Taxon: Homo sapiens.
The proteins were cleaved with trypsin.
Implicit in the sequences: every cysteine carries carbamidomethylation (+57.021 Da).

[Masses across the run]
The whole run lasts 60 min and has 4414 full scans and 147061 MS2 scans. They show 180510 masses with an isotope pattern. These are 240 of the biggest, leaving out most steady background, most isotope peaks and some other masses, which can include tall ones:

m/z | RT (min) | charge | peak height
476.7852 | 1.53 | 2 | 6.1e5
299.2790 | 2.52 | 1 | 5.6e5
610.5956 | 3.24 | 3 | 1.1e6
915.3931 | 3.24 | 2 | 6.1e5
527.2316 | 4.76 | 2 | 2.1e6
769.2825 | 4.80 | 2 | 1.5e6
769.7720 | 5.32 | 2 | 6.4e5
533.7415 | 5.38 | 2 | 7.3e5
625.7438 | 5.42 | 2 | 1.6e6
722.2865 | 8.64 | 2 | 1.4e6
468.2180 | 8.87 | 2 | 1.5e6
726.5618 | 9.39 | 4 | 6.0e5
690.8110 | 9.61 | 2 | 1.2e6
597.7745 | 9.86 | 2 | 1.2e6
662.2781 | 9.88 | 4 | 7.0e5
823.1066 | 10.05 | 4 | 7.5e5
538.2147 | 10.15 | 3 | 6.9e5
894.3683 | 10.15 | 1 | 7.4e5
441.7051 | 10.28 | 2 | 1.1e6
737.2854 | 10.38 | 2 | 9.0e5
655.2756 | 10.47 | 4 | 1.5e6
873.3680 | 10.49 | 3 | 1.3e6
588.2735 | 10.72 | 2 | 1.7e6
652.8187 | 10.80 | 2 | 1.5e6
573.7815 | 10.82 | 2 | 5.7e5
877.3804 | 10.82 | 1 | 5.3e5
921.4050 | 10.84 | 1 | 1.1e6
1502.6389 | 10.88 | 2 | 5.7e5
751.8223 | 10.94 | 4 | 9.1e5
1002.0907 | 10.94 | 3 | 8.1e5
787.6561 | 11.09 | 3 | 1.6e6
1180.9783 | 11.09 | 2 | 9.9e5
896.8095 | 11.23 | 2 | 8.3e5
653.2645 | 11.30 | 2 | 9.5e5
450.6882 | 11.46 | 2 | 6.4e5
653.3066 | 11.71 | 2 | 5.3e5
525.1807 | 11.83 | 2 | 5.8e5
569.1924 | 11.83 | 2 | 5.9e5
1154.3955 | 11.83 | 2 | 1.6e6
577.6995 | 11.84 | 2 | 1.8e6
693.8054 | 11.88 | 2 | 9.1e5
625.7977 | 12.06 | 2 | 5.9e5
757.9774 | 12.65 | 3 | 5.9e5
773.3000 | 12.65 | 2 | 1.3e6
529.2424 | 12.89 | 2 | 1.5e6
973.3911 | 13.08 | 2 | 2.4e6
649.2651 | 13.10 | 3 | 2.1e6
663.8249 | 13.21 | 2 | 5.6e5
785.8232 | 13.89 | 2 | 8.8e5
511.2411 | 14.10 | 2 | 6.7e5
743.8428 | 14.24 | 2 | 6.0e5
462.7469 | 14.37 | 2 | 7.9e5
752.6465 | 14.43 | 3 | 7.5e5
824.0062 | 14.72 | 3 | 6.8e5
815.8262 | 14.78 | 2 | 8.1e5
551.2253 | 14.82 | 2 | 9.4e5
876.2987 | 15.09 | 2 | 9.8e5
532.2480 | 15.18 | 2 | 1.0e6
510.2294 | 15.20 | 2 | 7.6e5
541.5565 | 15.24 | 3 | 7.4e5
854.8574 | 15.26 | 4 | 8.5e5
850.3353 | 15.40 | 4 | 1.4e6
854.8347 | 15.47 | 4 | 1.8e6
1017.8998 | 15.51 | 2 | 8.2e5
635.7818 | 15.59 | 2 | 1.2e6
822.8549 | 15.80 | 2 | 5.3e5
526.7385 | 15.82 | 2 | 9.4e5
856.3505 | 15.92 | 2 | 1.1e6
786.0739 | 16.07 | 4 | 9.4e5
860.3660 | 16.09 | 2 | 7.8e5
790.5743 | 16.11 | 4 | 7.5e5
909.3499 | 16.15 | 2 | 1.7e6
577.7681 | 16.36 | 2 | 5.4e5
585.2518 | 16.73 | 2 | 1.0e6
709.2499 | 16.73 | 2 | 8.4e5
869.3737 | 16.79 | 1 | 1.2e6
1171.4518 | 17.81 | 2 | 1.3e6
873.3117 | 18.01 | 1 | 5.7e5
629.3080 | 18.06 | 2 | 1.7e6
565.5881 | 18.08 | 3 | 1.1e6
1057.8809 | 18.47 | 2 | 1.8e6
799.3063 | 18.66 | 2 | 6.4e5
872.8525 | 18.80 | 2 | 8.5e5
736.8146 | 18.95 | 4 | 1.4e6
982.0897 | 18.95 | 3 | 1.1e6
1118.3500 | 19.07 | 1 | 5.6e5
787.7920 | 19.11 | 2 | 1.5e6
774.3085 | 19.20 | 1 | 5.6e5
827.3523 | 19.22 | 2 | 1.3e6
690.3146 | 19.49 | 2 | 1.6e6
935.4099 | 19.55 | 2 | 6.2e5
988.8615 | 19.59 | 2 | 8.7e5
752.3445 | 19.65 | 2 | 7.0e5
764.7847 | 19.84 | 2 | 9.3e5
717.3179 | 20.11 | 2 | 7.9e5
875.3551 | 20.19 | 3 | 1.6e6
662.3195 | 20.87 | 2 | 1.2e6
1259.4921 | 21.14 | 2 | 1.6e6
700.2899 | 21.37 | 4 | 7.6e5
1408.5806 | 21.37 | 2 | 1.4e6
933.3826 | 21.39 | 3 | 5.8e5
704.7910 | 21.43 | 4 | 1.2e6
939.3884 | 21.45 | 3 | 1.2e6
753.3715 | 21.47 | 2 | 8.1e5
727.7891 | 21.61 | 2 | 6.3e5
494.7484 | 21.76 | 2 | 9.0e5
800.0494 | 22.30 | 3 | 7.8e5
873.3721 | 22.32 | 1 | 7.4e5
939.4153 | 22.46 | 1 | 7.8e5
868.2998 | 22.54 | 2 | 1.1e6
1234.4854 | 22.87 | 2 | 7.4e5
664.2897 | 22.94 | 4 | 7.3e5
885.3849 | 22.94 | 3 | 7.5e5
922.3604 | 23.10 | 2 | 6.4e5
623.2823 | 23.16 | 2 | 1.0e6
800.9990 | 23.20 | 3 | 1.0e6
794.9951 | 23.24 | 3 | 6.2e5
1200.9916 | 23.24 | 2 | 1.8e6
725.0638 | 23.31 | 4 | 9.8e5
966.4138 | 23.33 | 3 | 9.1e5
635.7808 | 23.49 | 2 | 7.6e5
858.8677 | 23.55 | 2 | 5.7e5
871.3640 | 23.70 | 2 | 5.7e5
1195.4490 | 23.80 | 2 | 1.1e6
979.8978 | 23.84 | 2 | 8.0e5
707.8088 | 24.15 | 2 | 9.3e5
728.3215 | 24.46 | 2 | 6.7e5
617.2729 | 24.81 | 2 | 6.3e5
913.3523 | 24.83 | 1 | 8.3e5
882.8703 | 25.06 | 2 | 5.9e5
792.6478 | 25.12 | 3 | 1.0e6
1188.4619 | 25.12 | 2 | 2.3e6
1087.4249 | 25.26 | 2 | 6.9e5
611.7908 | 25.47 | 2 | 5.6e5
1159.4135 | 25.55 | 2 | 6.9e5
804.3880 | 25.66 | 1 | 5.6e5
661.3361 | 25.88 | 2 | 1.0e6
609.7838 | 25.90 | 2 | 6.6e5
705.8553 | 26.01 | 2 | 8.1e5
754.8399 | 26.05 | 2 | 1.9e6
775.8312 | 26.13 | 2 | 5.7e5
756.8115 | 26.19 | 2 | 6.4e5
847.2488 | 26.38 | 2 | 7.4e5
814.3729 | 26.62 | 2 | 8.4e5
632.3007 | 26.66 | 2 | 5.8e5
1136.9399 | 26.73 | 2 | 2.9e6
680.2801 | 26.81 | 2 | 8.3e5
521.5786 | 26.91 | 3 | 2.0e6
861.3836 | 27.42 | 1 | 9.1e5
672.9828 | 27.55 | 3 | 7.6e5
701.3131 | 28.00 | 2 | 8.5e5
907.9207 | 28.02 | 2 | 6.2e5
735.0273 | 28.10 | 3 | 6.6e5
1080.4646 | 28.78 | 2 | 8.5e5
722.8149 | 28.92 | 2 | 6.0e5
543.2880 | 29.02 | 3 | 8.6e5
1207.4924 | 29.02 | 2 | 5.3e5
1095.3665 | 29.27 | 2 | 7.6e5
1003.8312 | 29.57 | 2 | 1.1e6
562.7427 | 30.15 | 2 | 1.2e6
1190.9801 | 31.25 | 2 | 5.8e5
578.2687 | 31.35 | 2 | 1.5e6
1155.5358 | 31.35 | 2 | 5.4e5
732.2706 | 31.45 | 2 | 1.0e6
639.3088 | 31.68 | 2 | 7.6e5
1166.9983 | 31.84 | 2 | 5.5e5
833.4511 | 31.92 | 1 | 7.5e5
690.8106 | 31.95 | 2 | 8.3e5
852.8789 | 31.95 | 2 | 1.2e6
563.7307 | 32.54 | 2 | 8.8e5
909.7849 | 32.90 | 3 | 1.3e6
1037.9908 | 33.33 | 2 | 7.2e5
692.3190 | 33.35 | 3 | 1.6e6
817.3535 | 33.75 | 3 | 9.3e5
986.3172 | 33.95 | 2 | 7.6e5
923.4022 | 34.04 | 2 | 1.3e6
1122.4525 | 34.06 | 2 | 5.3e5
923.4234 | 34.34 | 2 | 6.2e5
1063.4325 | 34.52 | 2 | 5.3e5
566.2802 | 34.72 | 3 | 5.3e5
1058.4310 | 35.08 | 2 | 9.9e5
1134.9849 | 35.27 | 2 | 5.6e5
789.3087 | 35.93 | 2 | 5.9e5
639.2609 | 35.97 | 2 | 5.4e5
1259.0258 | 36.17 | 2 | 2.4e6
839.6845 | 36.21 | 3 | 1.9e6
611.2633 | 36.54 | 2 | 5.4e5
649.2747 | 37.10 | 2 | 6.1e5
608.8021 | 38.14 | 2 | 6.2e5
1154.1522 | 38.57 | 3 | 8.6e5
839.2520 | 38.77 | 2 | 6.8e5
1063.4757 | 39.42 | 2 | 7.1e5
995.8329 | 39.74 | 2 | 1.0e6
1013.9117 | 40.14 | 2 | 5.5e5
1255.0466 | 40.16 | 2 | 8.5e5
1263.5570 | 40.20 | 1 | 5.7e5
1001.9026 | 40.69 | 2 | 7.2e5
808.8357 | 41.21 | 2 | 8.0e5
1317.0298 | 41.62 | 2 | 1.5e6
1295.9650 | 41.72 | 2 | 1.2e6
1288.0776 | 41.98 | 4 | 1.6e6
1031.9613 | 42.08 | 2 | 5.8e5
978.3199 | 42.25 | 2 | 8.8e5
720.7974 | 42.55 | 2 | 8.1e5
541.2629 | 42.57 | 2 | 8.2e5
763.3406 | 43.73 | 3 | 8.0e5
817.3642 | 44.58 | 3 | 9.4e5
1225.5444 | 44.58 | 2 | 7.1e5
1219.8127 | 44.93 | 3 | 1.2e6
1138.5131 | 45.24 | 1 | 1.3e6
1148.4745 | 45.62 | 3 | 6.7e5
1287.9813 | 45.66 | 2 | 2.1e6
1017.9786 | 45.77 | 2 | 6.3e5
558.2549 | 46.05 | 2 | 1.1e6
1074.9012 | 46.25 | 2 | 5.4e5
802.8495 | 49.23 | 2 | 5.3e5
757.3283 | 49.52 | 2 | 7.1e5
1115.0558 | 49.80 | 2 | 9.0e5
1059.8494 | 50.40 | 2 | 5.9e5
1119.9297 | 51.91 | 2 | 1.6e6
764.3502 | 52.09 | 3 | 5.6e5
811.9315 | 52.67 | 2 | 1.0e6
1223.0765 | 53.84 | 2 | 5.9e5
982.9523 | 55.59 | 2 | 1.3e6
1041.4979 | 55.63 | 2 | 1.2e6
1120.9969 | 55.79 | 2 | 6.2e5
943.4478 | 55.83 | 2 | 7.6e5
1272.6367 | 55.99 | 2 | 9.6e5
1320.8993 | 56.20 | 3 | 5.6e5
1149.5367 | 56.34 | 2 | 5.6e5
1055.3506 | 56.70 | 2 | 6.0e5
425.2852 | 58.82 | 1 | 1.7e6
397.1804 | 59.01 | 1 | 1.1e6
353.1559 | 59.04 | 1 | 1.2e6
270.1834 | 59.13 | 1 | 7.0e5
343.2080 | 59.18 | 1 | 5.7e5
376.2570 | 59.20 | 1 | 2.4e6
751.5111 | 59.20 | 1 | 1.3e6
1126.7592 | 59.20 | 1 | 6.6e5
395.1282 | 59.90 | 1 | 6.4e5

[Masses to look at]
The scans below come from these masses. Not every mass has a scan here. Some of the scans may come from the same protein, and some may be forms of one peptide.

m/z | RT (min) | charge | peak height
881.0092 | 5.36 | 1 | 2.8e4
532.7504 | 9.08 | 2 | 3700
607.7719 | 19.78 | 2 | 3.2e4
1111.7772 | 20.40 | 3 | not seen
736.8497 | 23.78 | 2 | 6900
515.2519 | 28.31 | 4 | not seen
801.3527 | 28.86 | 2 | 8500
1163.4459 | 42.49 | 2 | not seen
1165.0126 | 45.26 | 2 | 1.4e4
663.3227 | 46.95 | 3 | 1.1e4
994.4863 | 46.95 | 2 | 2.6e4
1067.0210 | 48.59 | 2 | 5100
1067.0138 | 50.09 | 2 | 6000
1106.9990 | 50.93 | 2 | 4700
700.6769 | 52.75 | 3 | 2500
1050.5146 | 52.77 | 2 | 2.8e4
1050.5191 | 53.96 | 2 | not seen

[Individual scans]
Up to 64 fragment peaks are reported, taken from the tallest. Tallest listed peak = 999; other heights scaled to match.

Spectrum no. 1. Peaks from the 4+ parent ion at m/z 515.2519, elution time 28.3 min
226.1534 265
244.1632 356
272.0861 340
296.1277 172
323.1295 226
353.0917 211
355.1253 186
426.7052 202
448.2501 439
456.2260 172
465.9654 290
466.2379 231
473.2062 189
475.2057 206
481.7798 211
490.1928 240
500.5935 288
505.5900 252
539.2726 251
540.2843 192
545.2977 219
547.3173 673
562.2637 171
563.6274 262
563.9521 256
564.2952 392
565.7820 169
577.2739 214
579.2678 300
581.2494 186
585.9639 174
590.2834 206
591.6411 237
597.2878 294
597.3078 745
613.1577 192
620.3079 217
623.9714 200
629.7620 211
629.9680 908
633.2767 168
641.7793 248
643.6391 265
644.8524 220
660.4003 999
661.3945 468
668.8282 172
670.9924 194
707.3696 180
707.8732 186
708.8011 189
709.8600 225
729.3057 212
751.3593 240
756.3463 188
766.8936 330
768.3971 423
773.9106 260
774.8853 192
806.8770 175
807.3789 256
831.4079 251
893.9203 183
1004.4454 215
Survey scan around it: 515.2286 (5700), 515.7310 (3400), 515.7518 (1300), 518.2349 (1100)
Annotated peaks:
y2 +PK: 244.1632
y8++: 481.7798
y12++: 751.3593
y14+++ +VE: 577.2739
y15++ +G: 893.9203
y16+++ +T: 629.9680
b11++: 641.7793
y2-H2O: 226.1534
y11-H3PO4++: 644.8524
y13-H3PO4++: 766.8936
y13-H2O++: 806.8770
y13-NH3++: 807.3789
b6-H2O: 539.2726
b9-H2O++: 456.2260
Proposed sequence: GITGVEDKES(ph)WHGKPLPK
Estimated confidence: 98%

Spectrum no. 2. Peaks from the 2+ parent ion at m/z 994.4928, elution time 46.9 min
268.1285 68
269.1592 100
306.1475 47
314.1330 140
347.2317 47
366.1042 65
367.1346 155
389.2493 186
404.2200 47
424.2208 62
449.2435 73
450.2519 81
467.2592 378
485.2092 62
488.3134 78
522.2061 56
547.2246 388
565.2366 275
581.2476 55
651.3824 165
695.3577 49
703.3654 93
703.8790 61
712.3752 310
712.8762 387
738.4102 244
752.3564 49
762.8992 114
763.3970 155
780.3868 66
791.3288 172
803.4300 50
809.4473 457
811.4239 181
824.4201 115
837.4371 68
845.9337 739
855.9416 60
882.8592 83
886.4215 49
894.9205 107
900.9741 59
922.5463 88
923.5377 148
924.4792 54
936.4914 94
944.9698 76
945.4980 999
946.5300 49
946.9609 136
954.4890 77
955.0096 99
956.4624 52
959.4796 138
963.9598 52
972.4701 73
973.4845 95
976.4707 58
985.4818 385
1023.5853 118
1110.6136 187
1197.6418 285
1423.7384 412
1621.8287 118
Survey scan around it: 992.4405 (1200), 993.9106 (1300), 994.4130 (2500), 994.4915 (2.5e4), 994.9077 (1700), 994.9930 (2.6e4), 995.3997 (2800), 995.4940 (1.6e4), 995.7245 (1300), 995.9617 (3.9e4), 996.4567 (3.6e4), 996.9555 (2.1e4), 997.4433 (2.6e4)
Annotated peaks:
y3 +TLR: 389.2493
y4 +V: 488.3134
y5 +Y: 651.3824
y6 +S: 738.4102
y7 +A: 809.4473
y8 +I: 922.5463
y9 +T: 1023.5853
y10 +S: 1110.6136
y11 +S: 1197.6418
y13 +PE: 1423.7384
y13++: 712.3752
y14++ +T: 762.8992
y15 +P: 1621.8287
y15++: 811.4239
y16++ +S(ph): 894.9205
b3 +AKS(ph): 367.1346
b5 +PT: 565.2366
b7 +PE: 791.3288
y13-H2O++: 703.3654
y16-H3PO4++: 845.9337
y16-NH3++: 886.4215
b3-H3PO4: 269.1592
b5-H3PO4: 467.2592
b5-H2O: 547.2246
b8-H3PO4: 780.3868
precursor-H3PO4++: 945.4980
precursor-H2O++: 985.4818
internal-PES: 314.1330
internal-S(ph)PT: 366.1042
y13++ 13C: 712.8762
y14++ 13C: 763.3970
Proposed sequence: AKS(ph)PTPESSTIASYVTLR
Estimated confidence: 99%

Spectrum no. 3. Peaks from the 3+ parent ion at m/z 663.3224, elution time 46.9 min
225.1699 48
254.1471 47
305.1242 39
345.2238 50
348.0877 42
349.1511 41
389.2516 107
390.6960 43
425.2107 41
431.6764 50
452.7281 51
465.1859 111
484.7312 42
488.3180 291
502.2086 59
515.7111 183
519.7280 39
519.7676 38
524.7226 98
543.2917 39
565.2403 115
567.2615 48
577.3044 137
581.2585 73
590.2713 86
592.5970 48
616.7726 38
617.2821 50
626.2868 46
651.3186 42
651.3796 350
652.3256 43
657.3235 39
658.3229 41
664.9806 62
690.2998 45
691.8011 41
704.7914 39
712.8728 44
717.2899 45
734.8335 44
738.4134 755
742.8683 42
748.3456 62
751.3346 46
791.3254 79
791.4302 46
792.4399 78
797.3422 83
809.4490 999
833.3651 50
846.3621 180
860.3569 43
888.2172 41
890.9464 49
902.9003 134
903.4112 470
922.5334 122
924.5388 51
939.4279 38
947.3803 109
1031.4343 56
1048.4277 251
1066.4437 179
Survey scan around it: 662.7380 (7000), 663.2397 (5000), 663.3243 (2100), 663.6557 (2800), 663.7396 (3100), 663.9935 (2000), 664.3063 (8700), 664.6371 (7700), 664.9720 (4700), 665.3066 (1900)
Same neutral mass as scan 2, at another charge and at about the same time. Shared peaks include that scan's b5, b7, y3, y4, y5, y6, y7 and y8.
Annotated peaks:
y3 +TLR: 389.2516
y4 +V: 488.3180
y5 +Y: 651.3796
y6 +S: 738.4134
y7 +A: 809.4490
y8 +I: 922.5334
b5: 565.2403
b7 +PE: 791.3254
b10 +SST: 1066.4437
b11++ +I: 590.2713
y7-H2O: 791.4302
b8-H2O: 860.3569
b8-H3PO4++: 390.6960
b9-H2O: 947.3803
b10-H2O: 1048.4277
b10-H3PO4++: 484.7312
b10-H2O++: 524.7226
b11-H2O++: 581.2585
b12-H2O++: 616.7726
precursor-H2O+++: 657.3235
Proposed sequence: AKS(ph)PTPESSTIASYVTLR
Estimated confidence: 70%
Competing matches: AKSPT(ph)PESSTIASYVTLR (confidence 30%)
Localization is not certain.

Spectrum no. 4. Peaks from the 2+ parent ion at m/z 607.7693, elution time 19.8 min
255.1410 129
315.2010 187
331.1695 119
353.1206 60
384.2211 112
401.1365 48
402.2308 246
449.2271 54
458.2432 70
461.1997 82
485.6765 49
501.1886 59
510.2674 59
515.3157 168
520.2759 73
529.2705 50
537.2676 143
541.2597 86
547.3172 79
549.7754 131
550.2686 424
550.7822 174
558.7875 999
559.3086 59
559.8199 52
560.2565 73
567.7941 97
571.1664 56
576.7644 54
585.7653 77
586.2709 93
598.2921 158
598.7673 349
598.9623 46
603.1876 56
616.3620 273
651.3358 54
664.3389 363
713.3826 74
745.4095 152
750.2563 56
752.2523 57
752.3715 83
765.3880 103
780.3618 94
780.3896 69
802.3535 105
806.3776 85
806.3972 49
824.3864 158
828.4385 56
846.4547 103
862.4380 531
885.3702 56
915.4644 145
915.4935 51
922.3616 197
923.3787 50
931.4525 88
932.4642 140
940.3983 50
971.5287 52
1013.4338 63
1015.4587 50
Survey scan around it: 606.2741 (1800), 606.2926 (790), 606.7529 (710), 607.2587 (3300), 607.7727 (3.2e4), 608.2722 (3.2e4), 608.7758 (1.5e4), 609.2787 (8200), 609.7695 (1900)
Annotated peaks:
y3 +PAK: 315.2010
y4 +S: 402.2308
y5 +L: 515.3157
y6 +T: 616.3620
y7 +E: 745.4095
y8 +T: 846.4547
y9 +S(ph): 1013.4338
y4-H2O: 384.2211
y8-H2O: 828.4385
y9-H3PO4: 915.4644
y9-H3PO4++: 458.2432
b5-H3PO4: 501.1886
b8-H3PO4: 802.3535
precursor-H2O++: 598.7673
Proposed sequence: SNS(ph)TETLSPAK
Estimated confidence: 75%
Competing matches: S(ph)NSTETLSPAK (confidence 10%); SNST(ph)ETLSPAK (confidence 10%)
Localization is not certain.

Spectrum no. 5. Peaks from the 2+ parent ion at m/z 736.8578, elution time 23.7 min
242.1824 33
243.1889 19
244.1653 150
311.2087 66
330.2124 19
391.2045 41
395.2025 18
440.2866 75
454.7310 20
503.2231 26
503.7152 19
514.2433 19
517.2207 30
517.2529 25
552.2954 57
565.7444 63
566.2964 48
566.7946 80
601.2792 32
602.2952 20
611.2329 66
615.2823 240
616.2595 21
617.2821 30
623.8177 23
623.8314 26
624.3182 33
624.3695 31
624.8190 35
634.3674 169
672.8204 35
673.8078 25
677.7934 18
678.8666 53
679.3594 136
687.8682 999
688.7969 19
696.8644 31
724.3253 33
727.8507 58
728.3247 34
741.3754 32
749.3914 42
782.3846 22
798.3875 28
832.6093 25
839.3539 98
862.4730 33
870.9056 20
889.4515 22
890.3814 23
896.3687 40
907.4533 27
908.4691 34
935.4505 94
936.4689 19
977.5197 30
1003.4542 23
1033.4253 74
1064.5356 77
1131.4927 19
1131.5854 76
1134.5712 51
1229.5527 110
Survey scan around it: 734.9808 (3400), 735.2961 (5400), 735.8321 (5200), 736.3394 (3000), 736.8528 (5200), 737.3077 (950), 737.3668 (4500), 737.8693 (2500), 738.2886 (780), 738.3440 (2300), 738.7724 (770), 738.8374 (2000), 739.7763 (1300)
Annotated peaks:
y2 +PK: 244.1653
y4 +PV: 440.2866
y6 +GH: 634.3674
y7 +D: 749.3914
y8 +L: 862.4730
y9 +D: 977.5197
y10 +S: 1064.5356
y11++ +S(ph): 616.2595
y12++ +I: 672.8204
b2 +KI: 242.1824
b5 +S(ph)SD: 611.2329
b6 +L: 724.3253
b7 +D: 839.3539
b8 +G: 896.3687
b9 +H: 1033.4253
b9++: 517.2207
b10++ +P: 565.7444
b11 +V: 1229.5527
b11++: 615.2823
y12-H3PO4++: 623.8314
b3-H3PO4: 311.2087
b7-H3PO4: 741.3754
b8-H3PO4: 798.3875
b9-H3PO4: 935.4505
b11-H3PO4: 1131.5854
b11-H3PO4++: 566.2964
precursor-H3PO4++: 687.8682
precursor-H2O++: 727.8507
internal-GHPV: 391.2045
Proposed sequence: KIS(ph)SDLDGHPVPK
Estimated confidence: 98%

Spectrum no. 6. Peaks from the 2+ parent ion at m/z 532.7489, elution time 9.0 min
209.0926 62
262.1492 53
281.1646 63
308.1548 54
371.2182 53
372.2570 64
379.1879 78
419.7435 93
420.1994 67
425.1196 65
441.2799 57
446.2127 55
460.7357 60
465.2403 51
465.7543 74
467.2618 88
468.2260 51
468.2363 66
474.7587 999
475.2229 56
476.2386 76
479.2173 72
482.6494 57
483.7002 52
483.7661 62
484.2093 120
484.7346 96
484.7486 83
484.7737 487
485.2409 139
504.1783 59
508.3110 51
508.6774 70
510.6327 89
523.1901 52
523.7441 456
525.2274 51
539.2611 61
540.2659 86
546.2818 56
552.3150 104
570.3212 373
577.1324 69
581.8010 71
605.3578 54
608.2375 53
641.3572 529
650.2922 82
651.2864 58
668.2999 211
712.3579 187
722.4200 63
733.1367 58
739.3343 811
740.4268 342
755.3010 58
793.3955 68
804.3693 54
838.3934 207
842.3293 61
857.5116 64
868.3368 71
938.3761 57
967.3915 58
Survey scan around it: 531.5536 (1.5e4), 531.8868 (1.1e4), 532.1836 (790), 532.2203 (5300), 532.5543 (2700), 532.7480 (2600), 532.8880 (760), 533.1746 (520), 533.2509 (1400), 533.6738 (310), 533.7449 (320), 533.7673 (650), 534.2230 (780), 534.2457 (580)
Annotated peaks:
y3 +PKK: 372.2570
y4 +S(ph): 539.2611
y5 +E: 668.2999
y6 +A: 739.3343
y7 +V: 838.3934
y8++ +P: 468.2363
y4-H3PO4: 441.2799
y5-H3PO4: 570.3212
y5-H2O: 650.2922
y5-NH3: 651.2864
y6-H3PO4: 641.3572
y7-H3PO4: 740.4268
b2-H2O: 209.0926
b3-H2O: 308.1548
precursor-H3PO4++: 483.7661
precursor-H2O++: 523.7441
Proposed sequence: EPVAES(ph)PKK
Estimated confidence: 99%

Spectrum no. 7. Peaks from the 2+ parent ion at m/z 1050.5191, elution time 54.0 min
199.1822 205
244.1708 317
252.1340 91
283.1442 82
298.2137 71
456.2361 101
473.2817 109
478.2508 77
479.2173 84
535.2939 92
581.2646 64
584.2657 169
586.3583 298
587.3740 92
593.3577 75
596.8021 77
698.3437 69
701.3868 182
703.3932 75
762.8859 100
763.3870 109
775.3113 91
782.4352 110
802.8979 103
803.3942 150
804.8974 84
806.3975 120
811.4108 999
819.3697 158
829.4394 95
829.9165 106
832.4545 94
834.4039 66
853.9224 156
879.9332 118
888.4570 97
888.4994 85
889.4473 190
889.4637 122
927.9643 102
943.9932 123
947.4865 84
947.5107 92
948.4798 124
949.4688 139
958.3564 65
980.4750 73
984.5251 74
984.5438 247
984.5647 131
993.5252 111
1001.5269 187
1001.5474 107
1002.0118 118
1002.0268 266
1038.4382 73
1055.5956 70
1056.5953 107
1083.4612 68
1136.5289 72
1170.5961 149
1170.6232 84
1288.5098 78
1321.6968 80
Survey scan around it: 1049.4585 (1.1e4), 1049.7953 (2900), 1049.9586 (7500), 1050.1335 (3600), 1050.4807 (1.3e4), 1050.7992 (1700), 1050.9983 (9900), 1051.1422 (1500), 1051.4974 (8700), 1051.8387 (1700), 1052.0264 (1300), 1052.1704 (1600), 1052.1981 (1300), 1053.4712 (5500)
Annotated peaks:
y4: 473.2817
y5 +I: 586.3583
y6 +D: 701.3868
y9 +PSV: 984.5438
y10 +A: 1055.5956
y11 +D: 1170.6232
y14++ +PQE: 762.8859
y15++ +P: 811.4108
b3 +ILA: 298.2137
b4 +T(ph): 479.2173
y15-NH3++: 802.8979
y17-H3PO4++: 888.4570
b8-H3PO4: 832.4545
b9-H3PO4: 947.4865
a2: 199.1822
precursor-H3PO4++: 1001.5269
y14++ 13C: 763.3870
y15-NH3++ 13C: 803.3942
precursor-H3PO4++ 13C: 1002.0268
Proposed sequence: ILAT(ph)PPQEDAPSVDIANIR
Estimated confidence: 99%

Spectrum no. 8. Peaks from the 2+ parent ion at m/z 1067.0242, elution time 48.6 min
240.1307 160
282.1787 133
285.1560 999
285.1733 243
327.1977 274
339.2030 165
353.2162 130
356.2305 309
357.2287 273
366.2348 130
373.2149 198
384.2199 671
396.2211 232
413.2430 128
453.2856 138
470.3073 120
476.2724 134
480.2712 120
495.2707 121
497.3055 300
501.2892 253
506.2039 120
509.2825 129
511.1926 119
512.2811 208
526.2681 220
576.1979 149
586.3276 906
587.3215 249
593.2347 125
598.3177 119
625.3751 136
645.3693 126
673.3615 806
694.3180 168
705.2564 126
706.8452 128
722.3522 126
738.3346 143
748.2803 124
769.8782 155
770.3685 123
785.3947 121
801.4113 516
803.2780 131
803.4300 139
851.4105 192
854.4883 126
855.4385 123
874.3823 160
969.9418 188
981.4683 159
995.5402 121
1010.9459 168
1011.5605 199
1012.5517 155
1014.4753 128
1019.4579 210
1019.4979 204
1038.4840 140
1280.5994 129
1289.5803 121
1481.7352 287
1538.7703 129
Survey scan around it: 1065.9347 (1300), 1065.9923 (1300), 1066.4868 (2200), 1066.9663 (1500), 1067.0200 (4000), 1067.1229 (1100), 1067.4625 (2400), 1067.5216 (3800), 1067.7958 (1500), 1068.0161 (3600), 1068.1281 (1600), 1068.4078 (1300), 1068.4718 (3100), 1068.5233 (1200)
Annotated peaks:
y5: 586.3276
y6 +S: 673.3615
y7 +Q: 801.4113
y9 +PL: 1011.5605
b3 +GLN: 285.1560
b4 +V: 384.2199
b5 +I: 497.3055
b7 +GA: 625.3751
y11-NH3: 1289.5803
y14-H3PO4: 1481.7352
y15-H3PO4: 1538.7703
y15-H3PO4++: 769.8782
a4: 356.2305
internal-PLQ: 339.2030
Proposed sequence: GLNVIGASDQS(ph)PLQSPSNLR
Estimated confidence: 80%
Competing matches: GLNVIGAS(ph)DQSPLQSPSNLR (confidence 10%)
Localization is not certain.

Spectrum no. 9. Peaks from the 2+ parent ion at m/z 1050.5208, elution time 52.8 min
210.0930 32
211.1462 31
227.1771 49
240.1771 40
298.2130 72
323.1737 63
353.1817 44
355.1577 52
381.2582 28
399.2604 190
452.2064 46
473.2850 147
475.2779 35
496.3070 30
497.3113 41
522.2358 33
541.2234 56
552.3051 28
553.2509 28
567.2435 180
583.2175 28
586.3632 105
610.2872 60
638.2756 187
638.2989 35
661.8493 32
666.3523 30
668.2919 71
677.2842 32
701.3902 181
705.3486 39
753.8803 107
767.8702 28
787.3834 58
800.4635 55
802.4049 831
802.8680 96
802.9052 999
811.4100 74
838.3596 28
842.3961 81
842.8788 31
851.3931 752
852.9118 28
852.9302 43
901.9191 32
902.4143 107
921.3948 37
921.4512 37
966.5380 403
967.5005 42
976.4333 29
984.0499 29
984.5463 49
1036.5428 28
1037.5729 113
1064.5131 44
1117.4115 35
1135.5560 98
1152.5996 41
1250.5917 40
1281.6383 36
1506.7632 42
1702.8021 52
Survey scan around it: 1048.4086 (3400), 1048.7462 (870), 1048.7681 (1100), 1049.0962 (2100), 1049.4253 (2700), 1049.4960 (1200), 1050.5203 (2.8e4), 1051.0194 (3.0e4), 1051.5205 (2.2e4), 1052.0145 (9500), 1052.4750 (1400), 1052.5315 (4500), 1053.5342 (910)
The same precursor as scan 7. A modification may sit on another residue here, which would move the fragments between the two sites. The peaks in common include scan 7's b3, y4, y5 and y6.
Annotated peaks:
y4: 473.2850
y5 +I: 586.3632
y6 +D: 701.3902
y7 +V: 800.4635
y9 +PS(ph): 1064.5131
y10 +A: 1135.5560
y11 +D: 1250.5917
y14++ +PQE: 802.8680
y15++ +P: 851.3931
y16++ +T: 901.9191
b2 +IL: 227.1771
b3 +A: 298.2130
b4 +T: 399.2604
b5 +P: 496.3070
b10: 1036.5428
y9-H3PO4: 966.5380
y10-H3PO4: 1037.5729
y11-H3PO4: 1152.5996
y12-H3PO4: 1281.6383
y13-H3PO4++: 705.3486
y14-H3PO4: 1506.7632
y14-H3PO4++: 753.8803
y15-H3PO4++: 802.4049
y15-H2O++: 842.3961
y15-NH3++: 842.8788
y16-H3PO4++: 852.9302
internal-PPQ: 323.1737
internal-PQEDA: 541.2234
internal-PPQED: 567.2435
internal-PPQEDA: 638.2756
y15-H3PO4++ 13C: 802.9052
Proposed sequence: ILATPPQEDAPS(ph)VDIANIR
Estimated confidence: 99%

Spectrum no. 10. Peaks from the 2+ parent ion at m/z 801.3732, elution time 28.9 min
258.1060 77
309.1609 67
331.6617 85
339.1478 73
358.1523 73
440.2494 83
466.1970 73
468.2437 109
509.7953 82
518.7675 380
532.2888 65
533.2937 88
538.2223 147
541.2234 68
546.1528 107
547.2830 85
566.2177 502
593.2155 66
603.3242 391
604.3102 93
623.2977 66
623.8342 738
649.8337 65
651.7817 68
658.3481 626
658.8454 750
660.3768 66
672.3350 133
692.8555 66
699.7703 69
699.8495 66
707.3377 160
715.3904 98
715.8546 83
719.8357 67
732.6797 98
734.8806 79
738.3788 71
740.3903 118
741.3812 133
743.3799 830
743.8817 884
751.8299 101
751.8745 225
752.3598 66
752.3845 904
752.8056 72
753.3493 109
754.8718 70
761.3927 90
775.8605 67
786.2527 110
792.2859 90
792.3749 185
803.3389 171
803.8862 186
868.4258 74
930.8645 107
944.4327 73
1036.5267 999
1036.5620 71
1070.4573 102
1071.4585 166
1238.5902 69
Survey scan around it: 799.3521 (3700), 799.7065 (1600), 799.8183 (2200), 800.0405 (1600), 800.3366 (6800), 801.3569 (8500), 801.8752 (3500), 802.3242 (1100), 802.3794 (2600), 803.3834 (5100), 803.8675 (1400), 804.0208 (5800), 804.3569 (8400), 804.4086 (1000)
Annotated peaks: none made
Proposed sequence: no reliable match

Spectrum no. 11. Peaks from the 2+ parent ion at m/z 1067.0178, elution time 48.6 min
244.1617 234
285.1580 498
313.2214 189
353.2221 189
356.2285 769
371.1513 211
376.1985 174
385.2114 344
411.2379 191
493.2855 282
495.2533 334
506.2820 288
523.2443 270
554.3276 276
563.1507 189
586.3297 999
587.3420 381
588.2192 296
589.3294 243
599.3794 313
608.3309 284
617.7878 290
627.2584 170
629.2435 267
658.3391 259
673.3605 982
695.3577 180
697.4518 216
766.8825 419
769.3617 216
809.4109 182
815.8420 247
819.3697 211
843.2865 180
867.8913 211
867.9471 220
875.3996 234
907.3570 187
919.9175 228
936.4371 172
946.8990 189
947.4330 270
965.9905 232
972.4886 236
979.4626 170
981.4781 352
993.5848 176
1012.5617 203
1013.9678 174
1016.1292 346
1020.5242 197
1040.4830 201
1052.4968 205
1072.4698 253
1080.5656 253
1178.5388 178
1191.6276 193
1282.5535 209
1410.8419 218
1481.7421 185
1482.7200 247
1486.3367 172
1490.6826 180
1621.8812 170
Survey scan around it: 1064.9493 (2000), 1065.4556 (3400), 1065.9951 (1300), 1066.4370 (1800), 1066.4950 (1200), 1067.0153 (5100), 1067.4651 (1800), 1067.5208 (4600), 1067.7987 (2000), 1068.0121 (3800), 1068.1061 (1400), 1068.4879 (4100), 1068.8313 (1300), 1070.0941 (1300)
Annotated peaks:
y5: 586.3297
y6 +S: 673.3605
y10: 1178.5388
y16++: 875.3996
b3 +GLN: 285.1580
b6 +VIG: 554.3276
y10-H3PO4: 1080.5656
y13-H2O: 1490.6826
y14-H3PO4: 1481.7421
b7-NH3: 608.3309
b9-H2O: 809.4109
Proposed sequence: GLNVIGASDQS(ph)PLQSPSNLR
Estimated confidence: 85%

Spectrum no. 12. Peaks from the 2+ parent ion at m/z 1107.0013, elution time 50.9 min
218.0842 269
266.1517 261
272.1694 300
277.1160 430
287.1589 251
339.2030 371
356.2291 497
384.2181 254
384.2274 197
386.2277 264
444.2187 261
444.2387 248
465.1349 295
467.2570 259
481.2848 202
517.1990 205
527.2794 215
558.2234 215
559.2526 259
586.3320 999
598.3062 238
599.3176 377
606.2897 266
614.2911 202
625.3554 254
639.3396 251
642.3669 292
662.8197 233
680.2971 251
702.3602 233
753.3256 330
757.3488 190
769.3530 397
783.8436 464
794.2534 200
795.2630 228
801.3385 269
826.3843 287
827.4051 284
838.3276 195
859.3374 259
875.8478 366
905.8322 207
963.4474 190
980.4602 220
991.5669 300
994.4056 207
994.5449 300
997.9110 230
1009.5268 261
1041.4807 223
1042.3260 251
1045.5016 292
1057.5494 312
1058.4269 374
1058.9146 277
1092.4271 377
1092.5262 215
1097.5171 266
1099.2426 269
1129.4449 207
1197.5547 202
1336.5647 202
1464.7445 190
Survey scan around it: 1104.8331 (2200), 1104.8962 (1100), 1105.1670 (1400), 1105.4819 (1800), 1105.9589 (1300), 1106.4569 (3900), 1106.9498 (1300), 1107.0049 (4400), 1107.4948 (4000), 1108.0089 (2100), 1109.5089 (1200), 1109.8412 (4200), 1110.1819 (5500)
Annotated peaks:
y5: 586.3320
y6 +S(ph): 753.3256
b4: 384.2274
b7 +IGA: 625.3554
a4: 356.2291
Proposed sequence: GLNVIGASDQS(ph)PLQS(ph)PSNLR
Estimated confidence: 50%
Competing matches: GLNVIGAS(ph)DQSPLQS(ph)PSNLR (confidence 5%)
Localization is not certain.

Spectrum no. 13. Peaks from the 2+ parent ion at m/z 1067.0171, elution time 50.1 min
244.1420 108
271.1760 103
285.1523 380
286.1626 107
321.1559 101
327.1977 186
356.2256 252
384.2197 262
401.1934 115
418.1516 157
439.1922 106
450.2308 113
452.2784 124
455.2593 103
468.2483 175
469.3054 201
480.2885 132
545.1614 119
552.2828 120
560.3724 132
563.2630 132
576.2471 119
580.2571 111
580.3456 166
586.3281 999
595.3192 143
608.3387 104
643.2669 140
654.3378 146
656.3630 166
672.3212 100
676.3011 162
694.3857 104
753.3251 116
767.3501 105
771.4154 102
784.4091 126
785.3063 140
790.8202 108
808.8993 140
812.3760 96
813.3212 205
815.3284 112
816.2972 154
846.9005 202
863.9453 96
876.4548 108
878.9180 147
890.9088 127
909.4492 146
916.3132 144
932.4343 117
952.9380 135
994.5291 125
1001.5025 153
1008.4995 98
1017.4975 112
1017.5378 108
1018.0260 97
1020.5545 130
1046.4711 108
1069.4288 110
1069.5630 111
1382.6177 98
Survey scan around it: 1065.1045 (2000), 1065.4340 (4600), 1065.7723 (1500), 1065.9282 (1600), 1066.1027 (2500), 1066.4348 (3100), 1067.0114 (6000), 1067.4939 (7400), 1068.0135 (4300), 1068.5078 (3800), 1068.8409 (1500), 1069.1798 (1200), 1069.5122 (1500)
Annotated peaks:
y5: 586.3281
y6 +S(ph): 753.3251
b3 +GLN: 285.1523
b4 +V: 384.2197
y2-NH3: 271.1760
b5-NH3: 480.2885
b7-NH3: 608.3387
b8-H2O: 694.3857
precursor-H3PO4++: 1018.0260
Proposed sequence: GLNVIGASDQSPLQS(ph)PSNLR
Estimated confidence: 55%

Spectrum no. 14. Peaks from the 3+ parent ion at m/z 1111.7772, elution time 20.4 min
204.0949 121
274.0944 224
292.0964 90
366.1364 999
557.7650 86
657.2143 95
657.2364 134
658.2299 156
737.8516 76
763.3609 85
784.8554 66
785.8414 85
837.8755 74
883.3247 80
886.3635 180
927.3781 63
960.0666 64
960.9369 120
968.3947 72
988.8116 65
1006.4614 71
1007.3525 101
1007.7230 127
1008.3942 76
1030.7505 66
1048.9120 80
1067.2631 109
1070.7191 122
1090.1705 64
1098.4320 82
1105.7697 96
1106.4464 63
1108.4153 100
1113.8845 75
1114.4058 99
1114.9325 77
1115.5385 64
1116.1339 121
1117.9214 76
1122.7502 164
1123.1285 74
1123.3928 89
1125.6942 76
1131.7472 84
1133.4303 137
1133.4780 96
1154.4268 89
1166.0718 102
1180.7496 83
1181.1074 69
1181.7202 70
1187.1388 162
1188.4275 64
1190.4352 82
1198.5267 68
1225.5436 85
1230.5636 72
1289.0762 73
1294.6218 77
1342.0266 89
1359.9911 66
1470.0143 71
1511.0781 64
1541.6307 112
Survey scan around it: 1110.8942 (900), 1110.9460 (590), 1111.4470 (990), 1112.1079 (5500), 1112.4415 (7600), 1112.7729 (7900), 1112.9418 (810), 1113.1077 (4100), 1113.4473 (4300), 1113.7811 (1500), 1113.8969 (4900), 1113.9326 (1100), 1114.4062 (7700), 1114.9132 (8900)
Annotated peaks: none made
Proposed sequence: unknown

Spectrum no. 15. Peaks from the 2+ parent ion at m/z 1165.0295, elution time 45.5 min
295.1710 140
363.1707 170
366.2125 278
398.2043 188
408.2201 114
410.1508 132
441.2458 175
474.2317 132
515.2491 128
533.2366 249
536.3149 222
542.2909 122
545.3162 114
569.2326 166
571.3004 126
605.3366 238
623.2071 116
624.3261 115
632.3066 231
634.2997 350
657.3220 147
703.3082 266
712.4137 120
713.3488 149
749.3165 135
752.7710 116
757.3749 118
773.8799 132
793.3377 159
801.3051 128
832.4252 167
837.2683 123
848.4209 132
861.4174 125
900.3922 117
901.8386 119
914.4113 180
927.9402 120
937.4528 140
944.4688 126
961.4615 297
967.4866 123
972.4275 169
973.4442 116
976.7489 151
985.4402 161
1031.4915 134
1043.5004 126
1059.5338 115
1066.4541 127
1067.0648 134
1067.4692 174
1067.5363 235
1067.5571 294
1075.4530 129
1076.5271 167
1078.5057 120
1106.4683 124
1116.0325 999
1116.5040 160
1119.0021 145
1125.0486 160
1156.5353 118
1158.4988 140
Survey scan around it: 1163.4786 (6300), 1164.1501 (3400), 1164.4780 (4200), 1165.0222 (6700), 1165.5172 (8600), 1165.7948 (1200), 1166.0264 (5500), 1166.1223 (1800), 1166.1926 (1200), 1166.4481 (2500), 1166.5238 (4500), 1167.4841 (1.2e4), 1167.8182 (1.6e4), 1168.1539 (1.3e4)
Annotated peaks:
y4: 533.2366
y5 +V: 632.3066
y7 +SL: 832.4252
y8 +E: 961.4615
b6: 634.2997
b7 +S(ph): 801.3051
b14++: 749.3165
y12-NH3++: 657.3220
b5-H3PO4: 408.2201
b6-H3PO4: 536.3149
b7-H3PO4: 703.3082
b11-H3PO4: 1043.5004
precursor-H3PO4++: 1116.0325
precursor-NH3++: 1156.5353
Proposed sequence: VAAS(ph)PKS(ph)PTAALNESLVECPK
Estimated confidence: 90%

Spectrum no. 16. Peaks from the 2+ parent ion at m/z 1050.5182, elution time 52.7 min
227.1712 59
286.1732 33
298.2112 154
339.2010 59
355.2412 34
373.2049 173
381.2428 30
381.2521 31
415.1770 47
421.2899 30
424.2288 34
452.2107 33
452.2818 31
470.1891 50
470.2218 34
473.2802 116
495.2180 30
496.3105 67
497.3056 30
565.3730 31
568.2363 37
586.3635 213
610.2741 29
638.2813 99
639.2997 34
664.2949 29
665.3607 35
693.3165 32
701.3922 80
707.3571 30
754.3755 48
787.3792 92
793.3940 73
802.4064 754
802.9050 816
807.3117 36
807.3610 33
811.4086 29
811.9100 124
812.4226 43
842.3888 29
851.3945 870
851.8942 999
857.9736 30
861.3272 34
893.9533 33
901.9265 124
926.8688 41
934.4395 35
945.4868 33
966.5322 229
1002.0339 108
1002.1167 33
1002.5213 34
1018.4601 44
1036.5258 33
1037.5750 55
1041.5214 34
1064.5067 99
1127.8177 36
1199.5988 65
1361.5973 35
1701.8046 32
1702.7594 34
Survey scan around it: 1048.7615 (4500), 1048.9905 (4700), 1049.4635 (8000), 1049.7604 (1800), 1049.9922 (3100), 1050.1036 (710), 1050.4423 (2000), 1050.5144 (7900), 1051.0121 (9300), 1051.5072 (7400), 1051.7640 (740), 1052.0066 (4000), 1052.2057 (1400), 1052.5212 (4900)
Same precursor as scan 7. A modification may sit on another residue here, which would move the fragments between the two sites. The peaks in common include scan 7's b3, y4, y5 and y6.
Annotated peaks:
y4: 473.2802
y5 +I: 586.3635
y6 +D: 701.3922
y9 +PS(ph)V: 1064.5067
y15++: 851.3945
b2 +IL: 227.1712
b3 +A: 298.2112
b5 +TP: 496.3105
b10: 1036.5258
y9-H3PO4: 966.5322
y10-H3PO4: 1037.5750
y12-H2O: 1361.5973
y15-H3PO4++: 802.4064
y15-H2O++: 842.3888
b4-H2O: 381.2521
precursor-H2O++: 1041.5214
internal-LAT: 286.1732
internal-PPQE: 452.2107
internal-PQED: 470.1891
y15-H3PO4++ 13C: 802.9050
y15++ 13C: 851.8942
Proposed sequence: ILATPPQEDAPS(ph)VDIANIR
Estimated confidence: 99%

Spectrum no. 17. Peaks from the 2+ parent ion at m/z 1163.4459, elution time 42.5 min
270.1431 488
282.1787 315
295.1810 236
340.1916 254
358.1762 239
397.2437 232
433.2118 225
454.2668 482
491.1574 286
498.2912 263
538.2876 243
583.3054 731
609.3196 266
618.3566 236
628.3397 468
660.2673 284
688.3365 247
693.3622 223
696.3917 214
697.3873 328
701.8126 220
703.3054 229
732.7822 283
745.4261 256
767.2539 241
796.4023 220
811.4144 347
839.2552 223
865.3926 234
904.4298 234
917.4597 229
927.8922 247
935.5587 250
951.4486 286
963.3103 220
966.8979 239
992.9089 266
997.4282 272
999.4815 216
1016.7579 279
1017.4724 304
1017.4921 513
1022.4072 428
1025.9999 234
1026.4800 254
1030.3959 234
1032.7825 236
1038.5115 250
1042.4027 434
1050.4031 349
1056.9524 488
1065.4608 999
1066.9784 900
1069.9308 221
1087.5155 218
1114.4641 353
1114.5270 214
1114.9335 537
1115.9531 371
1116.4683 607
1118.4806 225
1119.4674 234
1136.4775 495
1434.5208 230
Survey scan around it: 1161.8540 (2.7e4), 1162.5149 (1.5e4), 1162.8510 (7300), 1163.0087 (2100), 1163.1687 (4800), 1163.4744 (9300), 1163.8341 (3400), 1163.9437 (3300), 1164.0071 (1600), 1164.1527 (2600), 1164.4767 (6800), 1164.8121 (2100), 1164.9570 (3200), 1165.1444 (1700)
Annotated peaks:
b3 +APT: 270.1431
b5 +LA: 454.2668
b6 +E: 583.3054
b7 +L: 696.3917
b8 +D: 811.4144
b10 +S(ph)S: 1065.4608
y15-H2O++: 963.3103
y17-H3PO4++: 1030.3959
precursor-H3PO4++: 1114.4641
Proposed sequence: APTLAELDS(ph)SES(ph)EEET(ph)LHK
Estimated confidence: 15%
Competing matches: APTLAELDS(ph)S(ph)ESEEET(ph)LHK (confidence 10%); APTLAELDSS(ph)ES(ph)EEET(ph)LHK (confidence 5%)
Localization is not certain.

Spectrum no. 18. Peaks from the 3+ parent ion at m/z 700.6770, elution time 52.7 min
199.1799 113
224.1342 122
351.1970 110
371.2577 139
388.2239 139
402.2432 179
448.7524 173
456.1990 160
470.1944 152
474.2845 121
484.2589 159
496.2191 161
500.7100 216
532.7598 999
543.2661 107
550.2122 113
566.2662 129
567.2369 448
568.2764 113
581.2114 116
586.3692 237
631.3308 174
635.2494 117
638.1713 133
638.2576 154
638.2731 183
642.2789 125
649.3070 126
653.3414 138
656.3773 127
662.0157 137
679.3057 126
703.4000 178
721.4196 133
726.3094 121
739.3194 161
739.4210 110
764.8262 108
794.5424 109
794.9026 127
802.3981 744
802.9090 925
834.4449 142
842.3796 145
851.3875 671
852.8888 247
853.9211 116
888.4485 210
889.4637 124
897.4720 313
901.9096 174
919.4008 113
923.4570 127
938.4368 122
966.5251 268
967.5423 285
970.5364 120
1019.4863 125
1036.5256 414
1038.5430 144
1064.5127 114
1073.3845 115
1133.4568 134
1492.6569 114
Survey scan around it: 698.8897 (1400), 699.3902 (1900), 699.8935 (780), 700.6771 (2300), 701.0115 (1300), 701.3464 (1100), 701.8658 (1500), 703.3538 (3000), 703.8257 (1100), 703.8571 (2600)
The same neutral mass as scan 16, at another charge and at about the same time. Shared peaks include scan 16's b10, y5, y9 and y15++.
Annotated peaks:
y3 +NIR: 402.2432
y5 +IA: 586.3692
y6++ +D: 351.1970
y9 +PS(ph)V: 1064.5127
y9++: 532.7598
y10++ +A: 568.2764
y15++: 851.3875
y16++ +T: 901.9096
b7: 721.4196
b10 +EDA: 1036.5256
y9-H3PO4: 966.5251
y15-H3PO4++: 802.3981
y15-H2O++: 842.3796
y17-H3PO4++: 888.4485
b7-H2O: 703.4000
b10-NH3: 1019.4863
a2: 199.1799
internal-PPQED: 567.2369
internal-PPQEDA: 638.2731
Proposed sequence: ILATPPQEDAPS(ph)VDIANIR
Estimated confidence: 99%

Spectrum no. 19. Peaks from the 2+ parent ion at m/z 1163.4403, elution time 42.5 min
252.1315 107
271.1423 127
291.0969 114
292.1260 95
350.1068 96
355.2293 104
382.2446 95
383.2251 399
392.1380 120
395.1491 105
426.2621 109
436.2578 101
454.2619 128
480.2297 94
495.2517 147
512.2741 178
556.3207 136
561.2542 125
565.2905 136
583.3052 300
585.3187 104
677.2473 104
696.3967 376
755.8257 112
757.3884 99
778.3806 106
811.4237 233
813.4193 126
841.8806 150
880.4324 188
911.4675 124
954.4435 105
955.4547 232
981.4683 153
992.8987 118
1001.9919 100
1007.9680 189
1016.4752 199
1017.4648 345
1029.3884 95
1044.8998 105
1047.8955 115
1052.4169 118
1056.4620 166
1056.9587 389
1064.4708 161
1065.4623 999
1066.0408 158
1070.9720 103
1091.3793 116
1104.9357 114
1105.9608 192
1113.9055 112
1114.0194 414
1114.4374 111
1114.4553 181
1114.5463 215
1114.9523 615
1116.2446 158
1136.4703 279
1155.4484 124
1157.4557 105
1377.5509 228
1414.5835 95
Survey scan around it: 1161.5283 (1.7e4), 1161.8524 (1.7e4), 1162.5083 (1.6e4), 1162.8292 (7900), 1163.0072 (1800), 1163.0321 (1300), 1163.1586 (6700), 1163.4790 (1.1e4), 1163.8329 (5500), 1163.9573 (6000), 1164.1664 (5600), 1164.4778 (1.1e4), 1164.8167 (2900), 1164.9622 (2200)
Annotated peaks:
y8: 1052.4169
b4: 383.2251
b5 +A: 454.2619
b6 +E: 583.3052
b7 +L: 696.3967
b8 +D: 811.4237
y8-H3PO4: 954.4435
b3-H2O: 252.1315
b5-H2O: 436.2578
b6-H2O: 565.2905
b9-H3PO4: 880.4324
a4: 355.2293
precursor-H3PO4++: 1114.4553
Proposed sequence: APTLAELDS(ph)S(ph)ESEEET(ph)LHK
Estimated confidence: 65%
Competing matches: APTLAELDS(ph)S(ph)ES(ph)EEETLHK (confidence 15%)
Localization is not certain.

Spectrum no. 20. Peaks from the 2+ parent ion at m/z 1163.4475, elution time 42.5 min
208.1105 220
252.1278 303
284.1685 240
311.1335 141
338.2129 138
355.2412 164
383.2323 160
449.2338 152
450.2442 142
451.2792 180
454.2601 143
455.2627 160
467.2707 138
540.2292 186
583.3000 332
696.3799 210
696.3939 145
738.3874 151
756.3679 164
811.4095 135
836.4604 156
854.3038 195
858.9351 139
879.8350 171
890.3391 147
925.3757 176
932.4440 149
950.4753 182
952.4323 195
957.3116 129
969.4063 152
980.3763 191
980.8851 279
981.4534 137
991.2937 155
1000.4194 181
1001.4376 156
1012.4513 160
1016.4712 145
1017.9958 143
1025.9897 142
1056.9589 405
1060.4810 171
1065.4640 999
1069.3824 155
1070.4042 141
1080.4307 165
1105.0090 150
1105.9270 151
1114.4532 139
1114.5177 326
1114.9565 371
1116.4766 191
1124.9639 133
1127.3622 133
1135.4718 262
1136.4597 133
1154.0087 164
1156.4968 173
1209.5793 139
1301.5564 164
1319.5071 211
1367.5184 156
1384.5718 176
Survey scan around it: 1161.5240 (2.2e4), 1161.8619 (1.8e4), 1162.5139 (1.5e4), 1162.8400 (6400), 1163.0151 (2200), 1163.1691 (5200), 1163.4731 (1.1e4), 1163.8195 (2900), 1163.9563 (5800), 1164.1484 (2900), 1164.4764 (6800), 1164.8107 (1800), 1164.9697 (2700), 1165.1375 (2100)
Annotated peaks:
y2 +HK: 284.1685
b5: 454.2601
b6 +E: 583.3000
b7 +L: 696.3799
b8 +D: 811.4095
b3-H2O: 252.1278
precursor-H3PO4++: 1114.4532
Proposed sequence: APTLAELDS(ph)S(ph)ES(ph)EEETLHK
Estimated confidence: 25%
Competing matches: APTLAELDS(ph)SES(ph)EEET(ph)LHK (confidence 15%); APTLAELDSS(ph)ES(ph)EEET(ph)LHK (confidence 15%); APTLAELDS(ph)S(ph)ESEEET(ph)LHK (confidence 10%)
Localization is not certain.

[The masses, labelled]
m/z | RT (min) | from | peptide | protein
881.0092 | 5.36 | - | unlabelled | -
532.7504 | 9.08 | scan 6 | EPVAES(ph)PKK | LENG8
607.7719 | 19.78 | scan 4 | SNS(ph)TETLSPAK (site uncertain) | ADAM22
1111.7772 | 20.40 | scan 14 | unlabelled | -
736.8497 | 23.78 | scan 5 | KIS(ph)SDLDGHPVPK | TKT
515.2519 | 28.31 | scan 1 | GITGVEDKES(ph)WHGKPLPK | TKT
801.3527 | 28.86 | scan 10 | unlabelled | -
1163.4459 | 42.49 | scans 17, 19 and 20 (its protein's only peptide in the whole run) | APTLAELDS(ph)S(ph)ESEEET(ph)LHK (uncertain) | SPIRE1, if the peptide is right (rests on one peptide)
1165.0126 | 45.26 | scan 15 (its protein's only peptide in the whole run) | VAAS(ph)PKS(ph)PTAALNESLVECPK | CEP55 (rests on one peptide)
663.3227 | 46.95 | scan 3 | AKS(ph)PTPESSTIASYVTLR (site uncertain) | PLEKHA5
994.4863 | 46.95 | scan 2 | AKS(ph)PTPESSTIASYVTLR | PLEKHA5
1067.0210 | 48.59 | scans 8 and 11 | GLNVIGASDQS(ph)PLQSPSNLR | PLEKHA5
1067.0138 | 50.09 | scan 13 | GLNVIGASDQSPLQS(ph)PSNLR (uncertain) | PLEKHA5, if the peptide is right
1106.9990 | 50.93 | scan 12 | GLNVIGASDQS(ph)PLQS(ph)PSNLR (uncertain) | PLEKHA5, if the peptide is right
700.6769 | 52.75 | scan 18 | ILATPPQEDAPS(ph)VDIANIR | TKT
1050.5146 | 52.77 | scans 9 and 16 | ILATPPQEDAPS(ph)VDIANIR | TKT
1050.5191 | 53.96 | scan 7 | ILAT(ph)PPQEDAPSVDIANIR | TKT

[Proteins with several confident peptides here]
- Scans 1, 5, 7, 9, 16 and 18: 3 peptides of Transketolase (TKT, P29401). These scans cover residues 102-114, 247-264 and 284-302 of its 623 residues.
- Scans 2, 3, 8 and 11: 2 peptides of Pleckstrin homology domain-containing family A member 5 (PLEKHA5, Q9HAU0). These scans cover residues 853-870 and 923-942 of its 1116 residues. Scans 12 and 13 may belong here too.